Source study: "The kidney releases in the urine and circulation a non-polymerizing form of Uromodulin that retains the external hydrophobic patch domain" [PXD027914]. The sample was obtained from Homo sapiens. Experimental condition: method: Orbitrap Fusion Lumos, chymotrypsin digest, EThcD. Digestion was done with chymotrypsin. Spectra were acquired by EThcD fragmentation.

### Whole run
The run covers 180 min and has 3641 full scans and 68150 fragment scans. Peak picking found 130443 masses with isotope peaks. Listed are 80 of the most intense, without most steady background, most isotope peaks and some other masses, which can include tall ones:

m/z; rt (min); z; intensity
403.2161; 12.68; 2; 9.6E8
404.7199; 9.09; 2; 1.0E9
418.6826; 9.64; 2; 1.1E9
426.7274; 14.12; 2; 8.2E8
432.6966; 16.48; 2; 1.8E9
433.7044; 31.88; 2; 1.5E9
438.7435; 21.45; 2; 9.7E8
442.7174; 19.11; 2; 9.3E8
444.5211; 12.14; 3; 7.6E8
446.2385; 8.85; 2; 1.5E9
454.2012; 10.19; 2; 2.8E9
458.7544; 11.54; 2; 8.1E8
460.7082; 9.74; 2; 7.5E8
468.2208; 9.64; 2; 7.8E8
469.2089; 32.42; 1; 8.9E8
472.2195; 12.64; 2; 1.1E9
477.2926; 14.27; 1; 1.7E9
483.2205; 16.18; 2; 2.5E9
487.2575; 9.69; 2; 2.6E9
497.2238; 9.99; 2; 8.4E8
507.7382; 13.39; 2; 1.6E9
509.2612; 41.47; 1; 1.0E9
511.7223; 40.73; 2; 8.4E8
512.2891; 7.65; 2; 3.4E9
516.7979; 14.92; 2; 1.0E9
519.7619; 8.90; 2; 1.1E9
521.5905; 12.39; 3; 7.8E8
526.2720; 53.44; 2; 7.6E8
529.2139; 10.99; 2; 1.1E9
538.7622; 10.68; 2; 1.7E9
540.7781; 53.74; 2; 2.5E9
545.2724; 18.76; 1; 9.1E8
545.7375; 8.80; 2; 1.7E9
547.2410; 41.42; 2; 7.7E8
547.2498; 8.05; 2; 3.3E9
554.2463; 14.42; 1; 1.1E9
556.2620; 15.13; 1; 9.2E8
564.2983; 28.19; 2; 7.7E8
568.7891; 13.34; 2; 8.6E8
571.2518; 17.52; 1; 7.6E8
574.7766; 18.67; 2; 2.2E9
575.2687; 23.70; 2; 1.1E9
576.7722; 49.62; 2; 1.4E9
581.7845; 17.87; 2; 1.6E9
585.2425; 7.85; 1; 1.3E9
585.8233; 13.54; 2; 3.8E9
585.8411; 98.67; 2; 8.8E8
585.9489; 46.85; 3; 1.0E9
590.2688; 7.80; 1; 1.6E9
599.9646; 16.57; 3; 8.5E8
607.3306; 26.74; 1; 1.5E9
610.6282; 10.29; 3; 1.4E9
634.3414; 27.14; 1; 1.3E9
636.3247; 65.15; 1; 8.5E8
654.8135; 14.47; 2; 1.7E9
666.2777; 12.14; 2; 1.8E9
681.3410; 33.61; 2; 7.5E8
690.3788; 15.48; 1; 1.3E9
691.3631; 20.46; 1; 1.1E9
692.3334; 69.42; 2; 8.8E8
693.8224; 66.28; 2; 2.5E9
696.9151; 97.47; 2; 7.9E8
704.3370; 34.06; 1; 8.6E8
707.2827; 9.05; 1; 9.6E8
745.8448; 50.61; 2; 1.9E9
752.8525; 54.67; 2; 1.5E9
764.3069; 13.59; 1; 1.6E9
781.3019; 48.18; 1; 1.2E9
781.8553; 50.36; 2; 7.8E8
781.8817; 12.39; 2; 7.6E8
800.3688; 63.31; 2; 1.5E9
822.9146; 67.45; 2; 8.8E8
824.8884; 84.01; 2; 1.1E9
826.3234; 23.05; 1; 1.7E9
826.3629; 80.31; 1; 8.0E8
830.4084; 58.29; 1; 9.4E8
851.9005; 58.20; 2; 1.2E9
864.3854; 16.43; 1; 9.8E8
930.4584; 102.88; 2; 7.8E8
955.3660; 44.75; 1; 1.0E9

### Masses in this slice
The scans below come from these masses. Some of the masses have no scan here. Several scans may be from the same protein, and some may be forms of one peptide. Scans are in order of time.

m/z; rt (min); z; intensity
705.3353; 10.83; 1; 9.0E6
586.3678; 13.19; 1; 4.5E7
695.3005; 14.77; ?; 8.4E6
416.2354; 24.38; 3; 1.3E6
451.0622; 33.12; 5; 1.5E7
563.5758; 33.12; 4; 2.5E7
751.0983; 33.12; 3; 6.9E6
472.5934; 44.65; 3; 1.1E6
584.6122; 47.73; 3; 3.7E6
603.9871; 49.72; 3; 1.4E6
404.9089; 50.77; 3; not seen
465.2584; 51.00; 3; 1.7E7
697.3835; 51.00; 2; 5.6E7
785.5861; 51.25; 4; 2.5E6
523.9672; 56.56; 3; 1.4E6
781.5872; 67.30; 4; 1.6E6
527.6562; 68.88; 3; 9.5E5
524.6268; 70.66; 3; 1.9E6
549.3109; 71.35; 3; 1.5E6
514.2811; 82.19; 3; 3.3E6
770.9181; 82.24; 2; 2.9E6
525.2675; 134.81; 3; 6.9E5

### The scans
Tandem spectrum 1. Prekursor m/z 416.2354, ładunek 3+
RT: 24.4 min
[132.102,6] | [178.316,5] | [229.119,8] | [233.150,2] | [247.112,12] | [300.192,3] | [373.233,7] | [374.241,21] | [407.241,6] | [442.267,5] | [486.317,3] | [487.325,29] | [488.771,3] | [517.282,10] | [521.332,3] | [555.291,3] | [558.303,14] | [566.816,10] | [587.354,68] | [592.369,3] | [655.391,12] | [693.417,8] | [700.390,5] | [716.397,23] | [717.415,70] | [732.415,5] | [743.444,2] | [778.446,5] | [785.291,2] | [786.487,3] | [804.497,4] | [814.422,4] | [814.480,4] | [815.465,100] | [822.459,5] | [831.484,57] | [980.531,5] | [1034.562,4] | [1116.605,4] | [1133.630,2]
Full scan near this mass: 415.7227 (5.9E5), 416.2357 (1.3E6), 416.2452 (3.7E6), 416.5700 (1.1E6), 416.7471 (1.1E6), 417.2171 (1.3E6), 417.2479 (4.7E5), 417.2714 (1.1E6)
What it could be: {"HIRPATEGPGVL": "90%"}
Source protein: Collagen alpha-1(XVIII) chain (COL18A1, P39060)
Assigned peaks:
- y1, 132.102
- y5, 442.267
- z6, 555.291
- z10, 980.531
- b11^2+, 558.303
- c4, 521.332
- c5, 592.369
- c6, 693.417
- c7, 822.459
- c9^2+, 488.771
- c10^2+, 517.282
- c11^2+, 566.816

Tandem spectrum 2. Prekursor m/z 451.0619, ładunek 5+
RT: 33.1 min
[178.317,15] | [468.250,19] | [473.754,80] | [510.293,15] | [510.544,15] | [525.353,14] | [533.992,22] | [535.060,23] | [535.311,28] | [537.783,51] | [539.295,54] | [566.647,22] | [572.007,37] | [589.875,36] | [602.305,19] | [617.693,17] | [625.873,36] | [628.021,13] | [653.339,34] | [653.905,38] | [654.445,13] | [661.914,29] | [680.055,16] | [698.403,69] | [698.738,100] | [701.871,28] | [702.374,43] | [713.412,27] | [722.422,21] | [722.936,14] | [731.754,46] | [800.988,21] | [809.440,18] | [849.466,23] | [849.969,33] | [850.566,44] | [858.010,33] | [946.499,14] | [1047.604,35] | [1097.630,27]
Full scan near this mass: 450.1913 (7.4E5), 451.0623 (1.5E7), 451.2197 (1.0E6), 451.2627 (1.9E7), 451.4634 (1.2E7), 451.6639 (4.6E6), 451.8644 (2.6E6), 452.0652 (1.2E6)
What it could be: {"AAEIHNRHQEAKVPVAIRVL": "99%"}
Source protein: Cadherin-11 (CDH11, P55287)
Assigned peaks:
- y12^2+, 661.914
- z6, 654.445
- z8, 850.566
- z10^2+, 525.353
- z11^2+, 589.875
- z12^2+, 653.905
- z14^3+, 533.992
- z15^3+, 572.007
- z16^3+, 617.693
- z18^3+, 698.403
- c5, 539.295
- c6, 653.339
- c7, 809.440
- c8, 946.499
- c8^2+, 473.754
- c9^2+, 537.783
- c10^2+, 602.305
- c12^2+, 701.871
- c12^3+, 468.250
- c15^2+, 849.466
- c15^3+, 566.647
- c17^3+, 628.021
- c18^3+, 680.055
- z18^3+ isotope, 698.738
- c12^2+ isotope, 702.374
- c15^2+ isotope, 849.969

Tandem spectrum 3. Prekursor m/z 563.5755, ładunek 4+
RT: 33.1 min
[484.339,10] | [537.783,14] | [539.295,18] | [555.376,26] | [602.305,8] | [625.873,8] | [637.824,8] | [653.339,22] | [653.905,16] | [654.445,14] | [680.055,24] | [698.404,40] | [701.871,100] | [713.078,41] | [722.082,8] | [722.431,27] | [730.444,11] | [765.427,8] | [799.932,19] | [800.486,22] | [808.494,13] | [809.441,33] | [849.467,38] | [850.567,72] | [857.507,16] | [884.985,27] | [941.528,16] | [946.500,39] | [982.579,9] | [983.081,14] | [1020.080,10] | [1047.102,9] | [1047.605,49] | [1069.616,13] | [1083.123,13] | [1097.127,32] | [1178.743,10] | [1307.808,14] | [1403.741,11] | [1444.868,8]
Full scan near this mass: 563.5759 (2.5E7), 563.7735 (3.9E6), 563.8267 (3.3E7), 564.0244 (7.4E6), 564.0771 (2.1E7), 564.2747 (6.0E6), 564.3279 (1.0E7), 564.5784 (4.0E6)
The same neutral mass as scan 2, in a different charge state and at about the same time. The peaks in common include that scan's c10^2+, c12^2+, c15^2+, c18^3+, z6, z8, z12^2+ and z18^3+.
What it could be: {"AAEIHNRHQEAKVPVAIRVL": "99%"}
Source protein: Cadherin-11 (CDH11, P55287)
Assigned peaks:
- y13^2+, 730.444
- y14^2+, 808.494
- z4, 484.339
- z5, 555.376
- z6, 654.445
- z8, 850.567
- z11, 1178.743
- z12^2+, 653.905
- z13^2+, 722.431
- z14^2+, 800.486
- z15^2+, 857.507
- z17^2+, 982.579
- z18^2+, 1047.102
- z18^3+, 698.404
- z19^3+, 722.082
- c5, 539.295
- c6, 653.339
- c7, 809.441
- c8, 946.500
- c9^2+, 537.783
- c10^2+, 602.305
- c11^2+, 637.824
- c12^2+, 701.871
- c14^2+, 799.932
- c15^2+, 849.467
- c16^2+, 884.985
- c17^2+, 941.528
- c18^3+, 680.055
- c19^3+, 713.078
- z12+1, 1307.808
- z13+1, 1444.868
- z17^2+ isotope, 983.081

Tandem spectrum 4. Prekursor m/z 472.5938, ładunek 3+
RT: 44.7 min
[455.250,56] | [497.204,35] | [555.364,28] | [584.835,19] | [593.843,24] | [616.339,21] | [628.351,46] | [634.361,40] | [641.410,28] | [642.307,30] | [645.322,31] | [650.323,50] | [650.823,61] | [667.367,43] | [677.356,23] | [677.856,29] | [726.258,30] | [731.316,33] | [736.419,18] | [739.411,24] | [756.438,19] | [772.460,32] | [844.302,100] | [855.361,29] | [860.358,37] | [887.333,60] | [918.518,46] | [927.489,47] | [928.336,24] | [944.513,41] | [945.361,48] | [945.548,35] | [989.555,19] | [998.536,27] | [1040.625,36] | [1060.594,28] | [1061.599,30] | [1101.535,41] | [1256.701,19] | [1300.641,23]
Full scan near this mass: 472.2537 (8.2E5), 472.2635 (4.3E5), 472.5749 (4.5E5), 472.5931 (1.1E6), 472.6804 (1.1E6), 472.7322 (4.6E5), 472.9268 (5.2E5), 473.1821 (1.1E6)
What it could be: {"SGSEGPLKPGARIF": "90%"}
Source protein: Collagen alpha-1(XVIII) chain (COL18A1, P39060)
Assigned peaks:
- z7, 772.460
- z11^2+, 584.835
- z12^2+, 628.351
- c7, 645.322
- c10, 927.489
- c11, 998.536
- c13^2+, 634.361
- z10+1, 1040.625
- z12+1, 1256.701
- b6-18, 497.204

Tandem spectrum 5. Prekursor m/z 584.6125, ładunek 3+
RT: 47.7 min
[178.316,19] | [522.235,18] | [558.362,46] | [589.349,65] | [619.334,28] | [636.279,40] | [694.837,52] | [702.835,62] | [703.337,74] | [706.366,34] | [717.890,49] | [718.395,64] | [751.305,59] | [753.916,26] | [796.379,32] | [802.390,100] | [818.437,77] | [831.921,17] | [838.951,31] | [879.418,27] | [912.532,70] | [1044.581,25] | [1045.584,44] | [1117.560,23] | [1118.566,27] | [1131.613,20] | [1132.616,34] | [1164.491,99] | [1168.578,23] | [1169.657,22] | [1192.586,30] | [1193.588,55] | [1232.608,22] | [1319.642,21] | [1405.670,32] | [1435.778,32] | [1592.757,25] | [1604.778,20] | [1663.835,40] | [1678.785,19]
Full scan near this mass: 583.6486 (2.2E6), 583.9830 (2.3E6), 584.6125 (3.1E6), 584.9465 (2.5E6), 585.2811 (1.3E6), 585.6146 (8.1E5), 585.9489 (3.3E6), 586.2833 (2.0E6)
What it could be: {"SGLC[Carbamidomethyl]SNDC[Carbamidomethyl]PRKITPF": "99%"}
Source protein: T-cell immunomodulatory protein (ITFG1, Q8TB96)
Assigned peaks:
- z5, 589.349
- z9, 1117.560
- z13^2+, 796.379
- c5, 522.235
- c6, 636.279
- c7, 751.305
- c10, 1164.491
- c12, 1405.670
- c12^2+, 703.337
- c14^2+, 802.390
- z9+1, 1118.566
- z10+1, 1232.608
- z11+1, 1319.642
- z13+1, 1592.757

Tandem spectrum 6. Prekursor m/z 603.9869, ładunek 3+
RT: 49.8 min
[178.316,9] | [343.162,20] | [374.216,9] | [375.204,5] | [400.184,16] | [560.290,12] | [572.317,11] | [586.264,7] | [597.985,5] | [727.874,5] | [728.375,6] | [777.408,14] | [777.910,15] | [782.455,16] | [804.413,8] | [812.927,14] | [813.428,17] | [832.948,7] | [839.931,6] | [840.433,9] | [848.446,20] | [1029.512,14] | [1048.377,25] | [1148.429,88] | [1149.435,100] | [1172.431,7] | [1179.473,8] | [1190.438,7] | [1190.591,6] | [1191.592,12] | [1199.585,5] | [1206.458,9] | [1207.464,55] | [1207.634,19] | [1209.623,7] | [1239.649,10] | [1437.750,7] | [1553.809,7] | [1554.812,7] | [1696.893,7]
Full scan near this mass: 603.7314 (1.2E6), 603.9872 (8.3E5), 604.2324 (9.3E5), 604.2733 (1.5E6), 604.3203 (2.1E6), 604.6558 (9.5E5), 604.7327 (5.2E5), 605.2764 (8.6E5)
What it could be: {"EARTPLPRGTDNEVAAL": "99%"}
Source protein: Collagen alpha-1(XVIII) chain (COL18A1, P39060)
Assigned peaks:
- z10, 1029.512
- z12, 1239.649
- z14, 1437.750
- z16^2+, 832.948
- b15^2+, 804.413
- b16^2+, 839.931
- c3, 374.216
- c5, 572.317
- c7, 782.455
- c13^2+, 727.874
- c14, 1553.809
- c14^2+, 777.408
- c15^2+, 812.927
- c16^2+, 848.446
- parent-18^3+, 597.985
- int(NEV), 343.162
- c13^2+ isotope, 728.375
- c14^2+ isotope, 777.910
- c15^2+ isotope, 813.428
- b16^2+ isotope, 840.433
- c14 isotope, 1554.812

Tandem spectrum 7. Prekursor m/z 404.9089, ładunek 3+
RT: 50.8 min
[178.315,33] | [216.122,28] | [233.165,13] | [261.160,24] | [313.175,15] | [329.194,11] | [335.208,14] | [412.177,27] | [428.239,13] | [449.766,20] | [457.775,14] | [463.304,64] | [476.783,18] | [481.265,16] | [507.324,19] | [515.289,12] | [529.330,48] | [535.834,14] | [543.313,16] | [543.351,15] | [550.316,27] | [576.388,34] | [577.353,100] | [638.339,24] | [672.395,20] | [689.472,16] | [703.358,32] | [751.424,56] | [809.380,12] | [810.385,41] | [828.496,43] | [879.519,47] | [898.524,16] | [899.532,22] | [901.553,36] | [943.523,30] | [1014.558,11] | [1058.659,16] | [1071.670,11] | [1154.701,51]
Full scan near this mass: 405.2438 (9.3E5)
What it could be: {"FIGKILDPRGP": "99%"}
Source protein: Pigment epithelium-derived factor (SERPINF1, P36955)
Assigned peaks:
- y3, 329.194
- y9^2+, 476.783
- z3, 313.175
- z6, 638.339
- z7, 751.424
- z8, 879.519
- b2, 261.160
- c3, 335.208
- c4, 463.304
- c5, 576.388
- c6, 689.472
- c8, 901.553
- c9^2+, 529.330
- a2, 233.165

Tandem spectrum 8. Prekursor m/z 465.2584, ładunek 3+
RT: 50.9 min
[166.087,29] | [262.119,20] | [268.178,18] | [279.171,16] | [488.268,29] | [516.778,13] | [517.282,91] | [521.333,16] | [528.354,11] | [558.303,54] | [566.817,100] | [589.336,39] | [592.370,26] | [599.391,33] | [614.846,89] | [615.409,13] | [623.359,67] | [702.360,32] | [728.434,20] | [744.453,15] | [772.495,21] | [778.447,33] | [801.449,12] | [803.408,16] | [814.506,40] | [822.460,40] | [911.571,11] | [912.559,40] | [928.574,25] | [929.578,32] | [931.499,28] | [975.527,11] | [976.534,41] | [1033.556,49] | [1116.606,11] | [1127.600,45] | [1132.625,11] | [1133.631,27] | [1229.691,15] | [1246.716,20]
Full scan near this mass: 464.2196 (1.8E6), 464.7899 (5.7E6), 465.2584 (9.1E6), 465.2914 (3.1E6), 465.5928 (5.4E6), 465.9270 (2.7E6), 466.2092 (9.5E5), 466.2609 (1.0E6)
Against scan 1, the neutral mass is about 147.07 Da heavier. Recurring here: that scan's b11^2+, c4, c5, c7, c10^2+ and c11^2+. Moved by the same mass: scan 1's y1 to 279.171 (y2 here), y5 to 589.336 (y6 here), z6 to 702.360 (z7 here), z10 to 1127.600 (z11 here).
What it could be: {"HIRPATEGPGVLF": "99%"}
Source protein: Collagen alpha-1(XVIII) chain (COL18A1, P39060)
Assigned peaks:
- y1, 166.087
- y2, 279.171
- y6, 589.336
- z7, 702.360
- z8, 803.408
- z11, 1127.600
- b11^2+, 558.303
- b12^2+, 614.846
- c2, 268.178
- c4, 521.333
- c5, 592.370
- c7, 822.460
- c9, 976.534
- c10, 1033.556
- c10^2+, 517.282
- c11, 1132.625
- c11^2+, 566.817
- c12^2+, 623.359
- c9-1, 975.527

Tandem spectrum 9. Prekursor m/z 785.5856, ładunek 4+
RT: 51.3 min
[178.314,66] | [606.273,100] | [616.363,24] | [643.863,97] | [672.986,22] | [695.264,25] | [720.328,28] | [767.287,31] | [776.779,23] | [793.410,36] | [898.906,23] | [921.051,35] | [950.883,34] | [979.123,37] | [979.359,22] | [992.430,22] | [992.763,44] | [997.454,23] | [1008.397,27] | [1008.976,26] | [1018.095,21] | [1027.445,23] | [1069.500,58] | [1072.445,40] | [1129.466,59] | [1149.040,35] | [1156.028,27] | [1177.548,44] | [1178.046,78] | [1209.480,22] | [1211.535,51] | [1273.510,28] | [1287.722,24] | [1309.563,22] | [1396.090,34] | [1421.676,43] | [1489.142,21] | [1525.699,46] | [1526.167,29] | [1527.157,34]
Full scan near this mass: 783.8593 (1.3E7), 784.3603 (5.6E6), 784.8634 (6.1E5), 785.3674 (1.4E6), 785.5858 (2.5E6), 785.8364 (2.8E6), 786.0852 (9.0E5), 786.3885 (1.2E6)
What it could be: {"ADFDGDGHM[Oxidation]DHLLPGC[Carbamidomethyl]EDKNC[Carbamidomethyl]QKSTIY": "98%"}
Source protein: T-cell immunomodulatory protein (ITFG1, Q8TB96)
Assigned peaks:
- z8, 997.454
- z15^2+, 898.906
- z22^2+, 1309.563
- z26^3+, 1018.095
- c7, 695.264
- c9, 979.359
- c17^2+, 950.883
- c18^2+, 1008.397
- c19^2+, 1072.445
- c20^2+, 1129.466
- c21^2+, 1209.480
- c22^2+, 1273.510
- c24^3+, 921.051
- c26^3+, 992.430
- c26^3+ isotope, 992.763

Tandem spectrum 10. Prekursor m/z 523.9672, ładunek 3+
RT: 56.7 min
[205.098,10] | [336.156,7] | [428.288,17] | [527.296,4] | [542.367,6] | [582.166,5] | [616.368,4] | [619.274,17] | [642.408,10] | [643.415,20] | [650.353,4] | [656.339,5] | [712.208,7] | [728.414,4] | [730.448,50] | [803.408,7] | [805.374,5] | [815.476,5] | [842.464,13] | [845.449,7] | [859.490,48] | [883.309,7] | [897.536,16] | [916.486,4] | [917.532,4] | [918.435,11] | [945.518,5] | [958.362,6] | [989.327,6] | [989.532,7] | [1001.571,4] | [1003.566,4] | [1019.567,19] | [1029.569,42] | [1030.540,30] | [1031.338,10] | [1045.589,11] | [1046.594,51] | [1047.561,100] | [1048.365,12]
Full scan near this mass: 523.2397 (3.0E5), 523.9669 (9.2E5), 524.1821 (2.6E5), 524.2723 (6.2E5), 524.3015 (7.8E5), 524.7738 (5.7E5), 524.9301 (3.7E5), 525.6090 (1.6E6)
What it could be: {"KELLDTVTAPQKNL": "60%"}
Source protein: Pigment epithelium-derived factor (SERPINF1, P36955), if the peptide is right
Assigned peaks:
- c5, 616.368
- c8, 917.532
- c13^2+, 728.414
- c7-1, 815.476

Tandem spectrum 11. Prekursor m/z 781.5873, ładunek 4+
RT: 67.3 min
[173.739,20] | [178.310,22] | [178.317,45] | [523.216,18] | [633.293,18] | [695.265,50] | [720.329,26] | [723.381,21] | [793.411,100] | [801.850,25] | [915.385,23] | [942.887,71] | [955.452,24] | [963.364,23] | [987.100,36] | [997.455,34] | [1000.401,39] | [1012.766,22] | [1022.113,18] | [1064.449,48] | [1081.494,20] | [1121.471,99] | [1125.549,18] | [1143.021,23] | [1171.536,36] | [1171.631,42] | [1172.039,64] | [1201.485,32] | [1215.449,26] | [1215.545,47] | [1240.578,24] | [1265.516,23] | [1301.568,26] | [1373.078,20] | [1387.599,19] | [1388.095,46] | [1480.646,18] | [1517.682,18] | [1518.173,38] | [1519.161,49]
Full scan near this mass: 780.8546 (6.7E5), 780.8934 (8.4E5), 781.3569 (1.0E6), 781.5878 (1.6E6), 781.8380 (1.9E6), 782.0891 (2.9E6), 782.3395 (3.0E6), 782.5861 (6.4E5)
Compared with scan 9, the neutral mass is about 15.99 Da lighter. Shared peaks include that scan's c7 and z8. Moved by the same mass, divided by the ion's charge: scan 9's c9 to 963.364, c17^2+ to 942.887, c18^2+ to 1000.401, c19^2+ to 1064.449, c20^2+ to 1121.471.
What it could be: {"ADFDGDGHMDHLLPGC[Carbamidomethyl]EDKNC[Carbamidomethyl]QKSTIY": "99%"}
Source protein: T-cell immunomodulatory protein (ITFG1, Q8TB96)
Assigned peaks:
- y13^2+, 801.850
- z6, 723.381
- z8, 997.455
- z9, 1125.549
- z10, 1240.578
- z16^2+, 955.452
- z18^2+, 1081.494
- z20^2+, 1215.545
- z22^2+, 1301.568
- z24^2+, 1387.599
- z26^3+, 1012.766
- c5, 523.216
- c7, 695.265
- c9, 963.364
- c11, 1215.449
- c17^2+, 942.887
- c18^2+, 1000.401
- c19^2+, 1064.449
- c20^2+, 1121.471
- c21^2+, 1201.485
- c22^2+, 1265.516
- c24^2+, 1373.078
- c26^3+, 987.100
- z24^2+ isotope, 1388.095

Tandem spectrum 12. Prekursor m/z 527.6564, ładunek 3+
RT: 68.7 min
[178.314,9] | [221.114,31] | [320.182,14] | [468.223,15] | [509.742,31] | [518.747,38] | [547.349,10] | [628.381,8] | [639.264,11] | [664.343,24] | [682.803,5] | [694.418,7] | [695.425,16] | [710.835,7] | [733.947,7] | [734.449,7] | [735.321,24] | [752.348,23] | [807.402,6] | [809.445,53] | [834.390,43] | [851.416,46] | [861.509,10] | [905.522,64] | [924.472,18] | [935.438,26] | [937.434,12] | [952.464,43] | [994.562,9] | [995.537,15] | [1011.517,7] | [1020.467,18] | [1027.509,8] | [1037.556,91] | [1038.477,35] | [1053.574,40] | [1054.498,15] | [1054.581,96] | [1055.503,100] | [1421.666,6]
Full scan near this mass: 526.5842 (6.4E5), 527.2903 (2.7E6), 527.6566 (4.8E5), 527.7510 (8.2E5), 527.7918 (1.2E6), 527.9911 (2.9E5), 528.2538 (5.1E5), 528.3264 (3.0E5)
What it could be: none found

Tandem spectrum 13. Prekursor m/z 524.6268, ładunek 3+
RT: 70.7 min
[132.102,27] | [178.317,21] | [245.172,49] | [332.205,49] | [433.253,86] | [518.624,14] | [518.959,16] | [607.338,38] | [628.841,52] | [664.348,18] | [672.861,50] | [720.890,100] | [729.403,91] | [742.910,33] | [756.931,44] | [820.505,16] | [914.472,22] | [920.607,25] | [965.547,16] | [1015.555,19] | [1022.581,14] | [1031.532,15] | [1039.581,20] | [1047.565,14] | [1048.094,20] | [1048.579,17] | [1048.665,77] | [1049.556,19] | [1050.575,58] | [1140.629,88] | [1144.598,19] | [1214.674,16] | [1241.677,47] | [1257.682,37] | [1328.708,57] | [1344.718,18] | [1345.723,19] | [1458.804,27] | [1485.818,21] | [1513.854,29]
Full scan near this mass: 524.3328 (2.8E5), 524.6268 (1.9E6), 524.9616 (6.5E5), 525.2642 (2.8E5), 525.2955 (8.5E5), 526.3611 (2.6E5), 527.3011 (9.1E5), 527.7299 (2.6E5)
What it could be: {"ARSTKEIPDEISIL": "99%"}
Source protein: Pigment epithelium-derived factor (SERPINF1, P36955)
Assigned peaks:
- y1, 132.102
- y12, 1344.718
- y12^2+, 672.861
- z10, 1140.629
- z11, 1241.677
- z12, 1328.708
- z13^2+, 742.910
- b12^2+, 664.348
- b13^2+, 720.890
- c2, 245.172
- c3, 332.205
- c4, 433.253
- c9, 1015.555
- c10, 1144.598
- c13^2+, 729.403
- z13+1, 1485.818
- parent-18^3+, 518.624
- parent-18^3+ isotope, 518.959
- y12 isotope, 1345.723

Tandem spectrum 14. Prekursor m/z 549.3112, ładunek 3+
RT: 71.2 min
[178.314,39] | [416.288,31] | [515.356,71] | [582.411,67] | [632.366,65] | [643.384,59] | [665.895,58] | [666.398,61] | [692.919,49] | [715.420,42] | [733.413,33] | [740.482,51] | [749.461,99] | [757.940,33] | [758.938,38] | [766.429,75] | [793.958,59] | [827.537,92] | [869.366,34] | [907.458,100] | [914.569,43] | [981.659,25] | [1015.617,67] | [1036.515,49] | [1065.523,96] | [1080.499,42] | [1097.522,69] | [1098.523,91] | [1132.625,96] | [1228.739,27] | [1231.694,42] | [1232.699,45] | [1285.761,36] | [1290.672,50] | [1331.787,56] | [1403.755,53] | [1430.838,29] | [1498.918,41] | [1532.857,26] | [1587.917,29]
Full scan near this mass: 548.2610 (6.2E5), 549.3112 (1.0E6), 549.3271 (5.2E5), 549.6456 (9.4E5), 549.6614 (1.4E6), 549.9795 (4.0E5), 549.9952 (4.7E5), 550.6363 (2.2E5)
What it could be: {"DSPDFSKITGKPIKL": "99%"}
Source protein: Pigment epithelium-derived factor (SERPINF1, P36955)
Assigned peaks:
- z5, 582.411
- z7, 740.482
- z9, 981.659
- z12^2+, 665.895
- z14^2+, 757.940
- c8, 907.458
- c10, 1065.523
- c12, 1290.672
- c13, 1403.755
- c14^2+, 766.429
- z12^2+ isotope, 666.398

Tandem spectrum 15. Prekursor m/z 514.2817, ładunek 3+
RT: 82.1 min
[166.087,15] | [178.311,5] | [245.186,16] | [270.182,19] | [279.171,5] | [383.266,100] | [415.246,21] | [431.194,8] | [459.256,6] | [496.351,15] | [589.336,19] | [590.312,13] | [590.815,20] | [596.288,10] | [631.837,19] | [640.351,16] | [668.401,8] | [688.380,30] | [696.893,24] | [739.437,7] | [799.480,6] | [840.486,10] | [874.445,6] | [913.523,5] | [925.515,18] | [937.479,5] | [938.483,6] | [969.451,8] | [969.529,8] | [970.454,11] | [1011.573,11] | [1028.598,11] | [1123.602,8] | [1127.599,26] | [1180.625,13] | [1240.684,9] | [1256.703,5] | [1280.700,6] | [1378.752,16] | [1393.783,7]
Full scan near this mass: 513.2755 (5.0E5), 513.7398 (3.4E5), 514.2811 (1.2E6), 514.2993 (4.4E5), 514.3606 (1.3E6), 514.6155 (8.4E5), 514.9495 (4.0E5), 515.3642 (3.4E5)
Against scan 8, the neutral mass is about 147.07 Da heavier. The peaks in common include scan 8's y1, y2, y6 and z11. Shifted by that mass, divided by the ion's charge: scan 8's b11^2+ to 631.837 (b12^2+ here), b12^2+ to 688.380 (b13^2+ here), c2 to 415.246 (c3 here), c4 to 668.401 (c5 here), c5 to 739.437 (c6 here).
What it could be: {"FHIRPATEGPGVLF": "99%"}
Source protein: Collagen alpha-1(XVIII) chain (COL18A1, P39060)
Assigned peaks:
- y1, 166.087
- y2, 279.171
- y6, 589.336
- y12, 1256.703
- z9, 874.445
- z11, 1127.599
- z12, 1240.684
- b12^2+, 631.837
- b13^2+, 688.380
- c3, 415.246
- c5, 668.401
- c6, 739.437
- c7, 840.486
- c8, 969.529
- c10, 1123.602
- c11, 1180.625
- c11^2+, 590.815
- c12^2+, 640.351
- c13^2+, 696.893
- z13+1, 1378.752
- int(GVL), 270.182

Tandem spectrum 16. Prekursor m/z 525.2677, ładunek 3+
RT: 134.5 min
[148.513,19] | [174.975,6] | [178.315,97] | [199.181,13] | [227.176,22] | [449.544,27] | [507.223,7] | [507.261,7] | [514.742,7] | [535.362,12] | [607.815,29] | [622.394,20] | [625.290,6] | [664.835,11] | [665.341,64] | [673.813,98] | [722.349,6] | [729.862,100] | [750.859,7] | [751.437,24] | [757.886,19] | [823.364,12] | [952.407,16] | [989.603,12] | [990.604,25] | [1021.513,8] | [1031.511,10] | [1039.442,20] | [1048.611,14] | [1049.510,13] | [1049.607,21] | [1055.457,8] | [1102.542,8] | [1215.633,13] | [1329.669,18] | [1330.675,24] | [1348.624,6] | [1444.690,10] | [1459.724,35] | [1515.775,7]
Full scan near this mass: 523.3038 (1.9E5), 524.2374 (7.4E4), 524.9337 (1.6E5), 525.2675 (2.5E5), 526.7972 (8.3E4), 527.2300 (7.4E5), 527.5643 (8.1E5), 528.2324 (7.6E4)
What it could be: no peptide assigned

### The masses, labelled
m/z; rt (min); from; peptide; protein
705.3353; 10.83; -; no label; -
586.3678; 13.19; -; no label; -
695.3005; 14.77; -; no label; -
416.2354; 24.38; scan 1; HIRPATEGPGVL; COL18A1
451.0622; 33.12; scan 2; AAEIHNRHQEAKVPVAIRVL; CDH11
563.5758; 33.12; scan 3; AAEIHNRHQEAKVPVAIRVL; CDH11
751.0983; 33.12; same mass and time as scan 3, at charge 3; AAEIHNRHQEAKVPVAIRVL; CDH11
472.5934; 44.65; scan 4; SGSEGPLKPGARIF; COL18A1
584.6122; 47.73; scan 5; SGLC[Carbamidomethyl]SNDC[Carbamidomethyl]PRKITPF; ITFG1
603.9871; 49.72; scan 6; EARTPLPRGTDNEVAAL; COL18A1
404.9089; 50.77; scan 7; FIGKILDPRGP; SERPINF1
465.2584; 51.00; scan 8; HIRPATEGPGVLF; COL18A1
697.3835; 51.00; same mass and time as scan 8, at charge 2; HIRPATEGPGVLF; COL18A1
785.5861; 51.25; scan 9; ADFDGDGHM[Oxidation]DHLLPGC[Carbamidomethyl]EDKNC[Carbamidomethyl]QKSTIY; ITFG1
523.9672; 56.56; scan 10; KELLDTVTAPQKNL (uncertain); SERPINF1, if the peptide is right
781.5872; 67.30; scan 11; ADFDGDGHMDHLLPGC[Carbamidomethyl]EDKNC[Carbamidomethyl]QKSTIY; ITFG1
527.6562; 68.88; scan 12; no label; -
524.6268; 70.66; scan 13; ARSTKEIPDEISIL; SERPINF1
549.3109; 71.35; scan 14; DSPDFSKITGKPIKL; SERPINF1
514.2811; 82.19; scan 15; FHIRPATEGPGVLF; COL18A1
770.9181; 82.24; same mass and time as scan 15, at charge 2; FHIRPATEGPGVLF; COL18A1
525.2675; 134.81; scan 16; no label; -

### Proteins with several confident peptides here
- Scans 1, 4, 6, 8 and 15: 5 peptides of Collagen alpha-1(XVIII) chain (COL18A1, P39060). These scans cover residues 511-524, 1489-1505 and 1659-1672 of its 1754 residues.
- Scans 5, 9 and 11: 2 peptides of T-cell immunomodulatory protein (ITFG1, Q8TB96). These scans cover residues 265-291 and 446-460 of its 612 residues.
- Scans 7, 13 and 14: 3 peptides of Pigment epithelium-derived factor (SERPINF1, P36955). These scans cover residues 193-206, 339-353 and 408-418 of its 418 residues. Scan 10 may belong here too.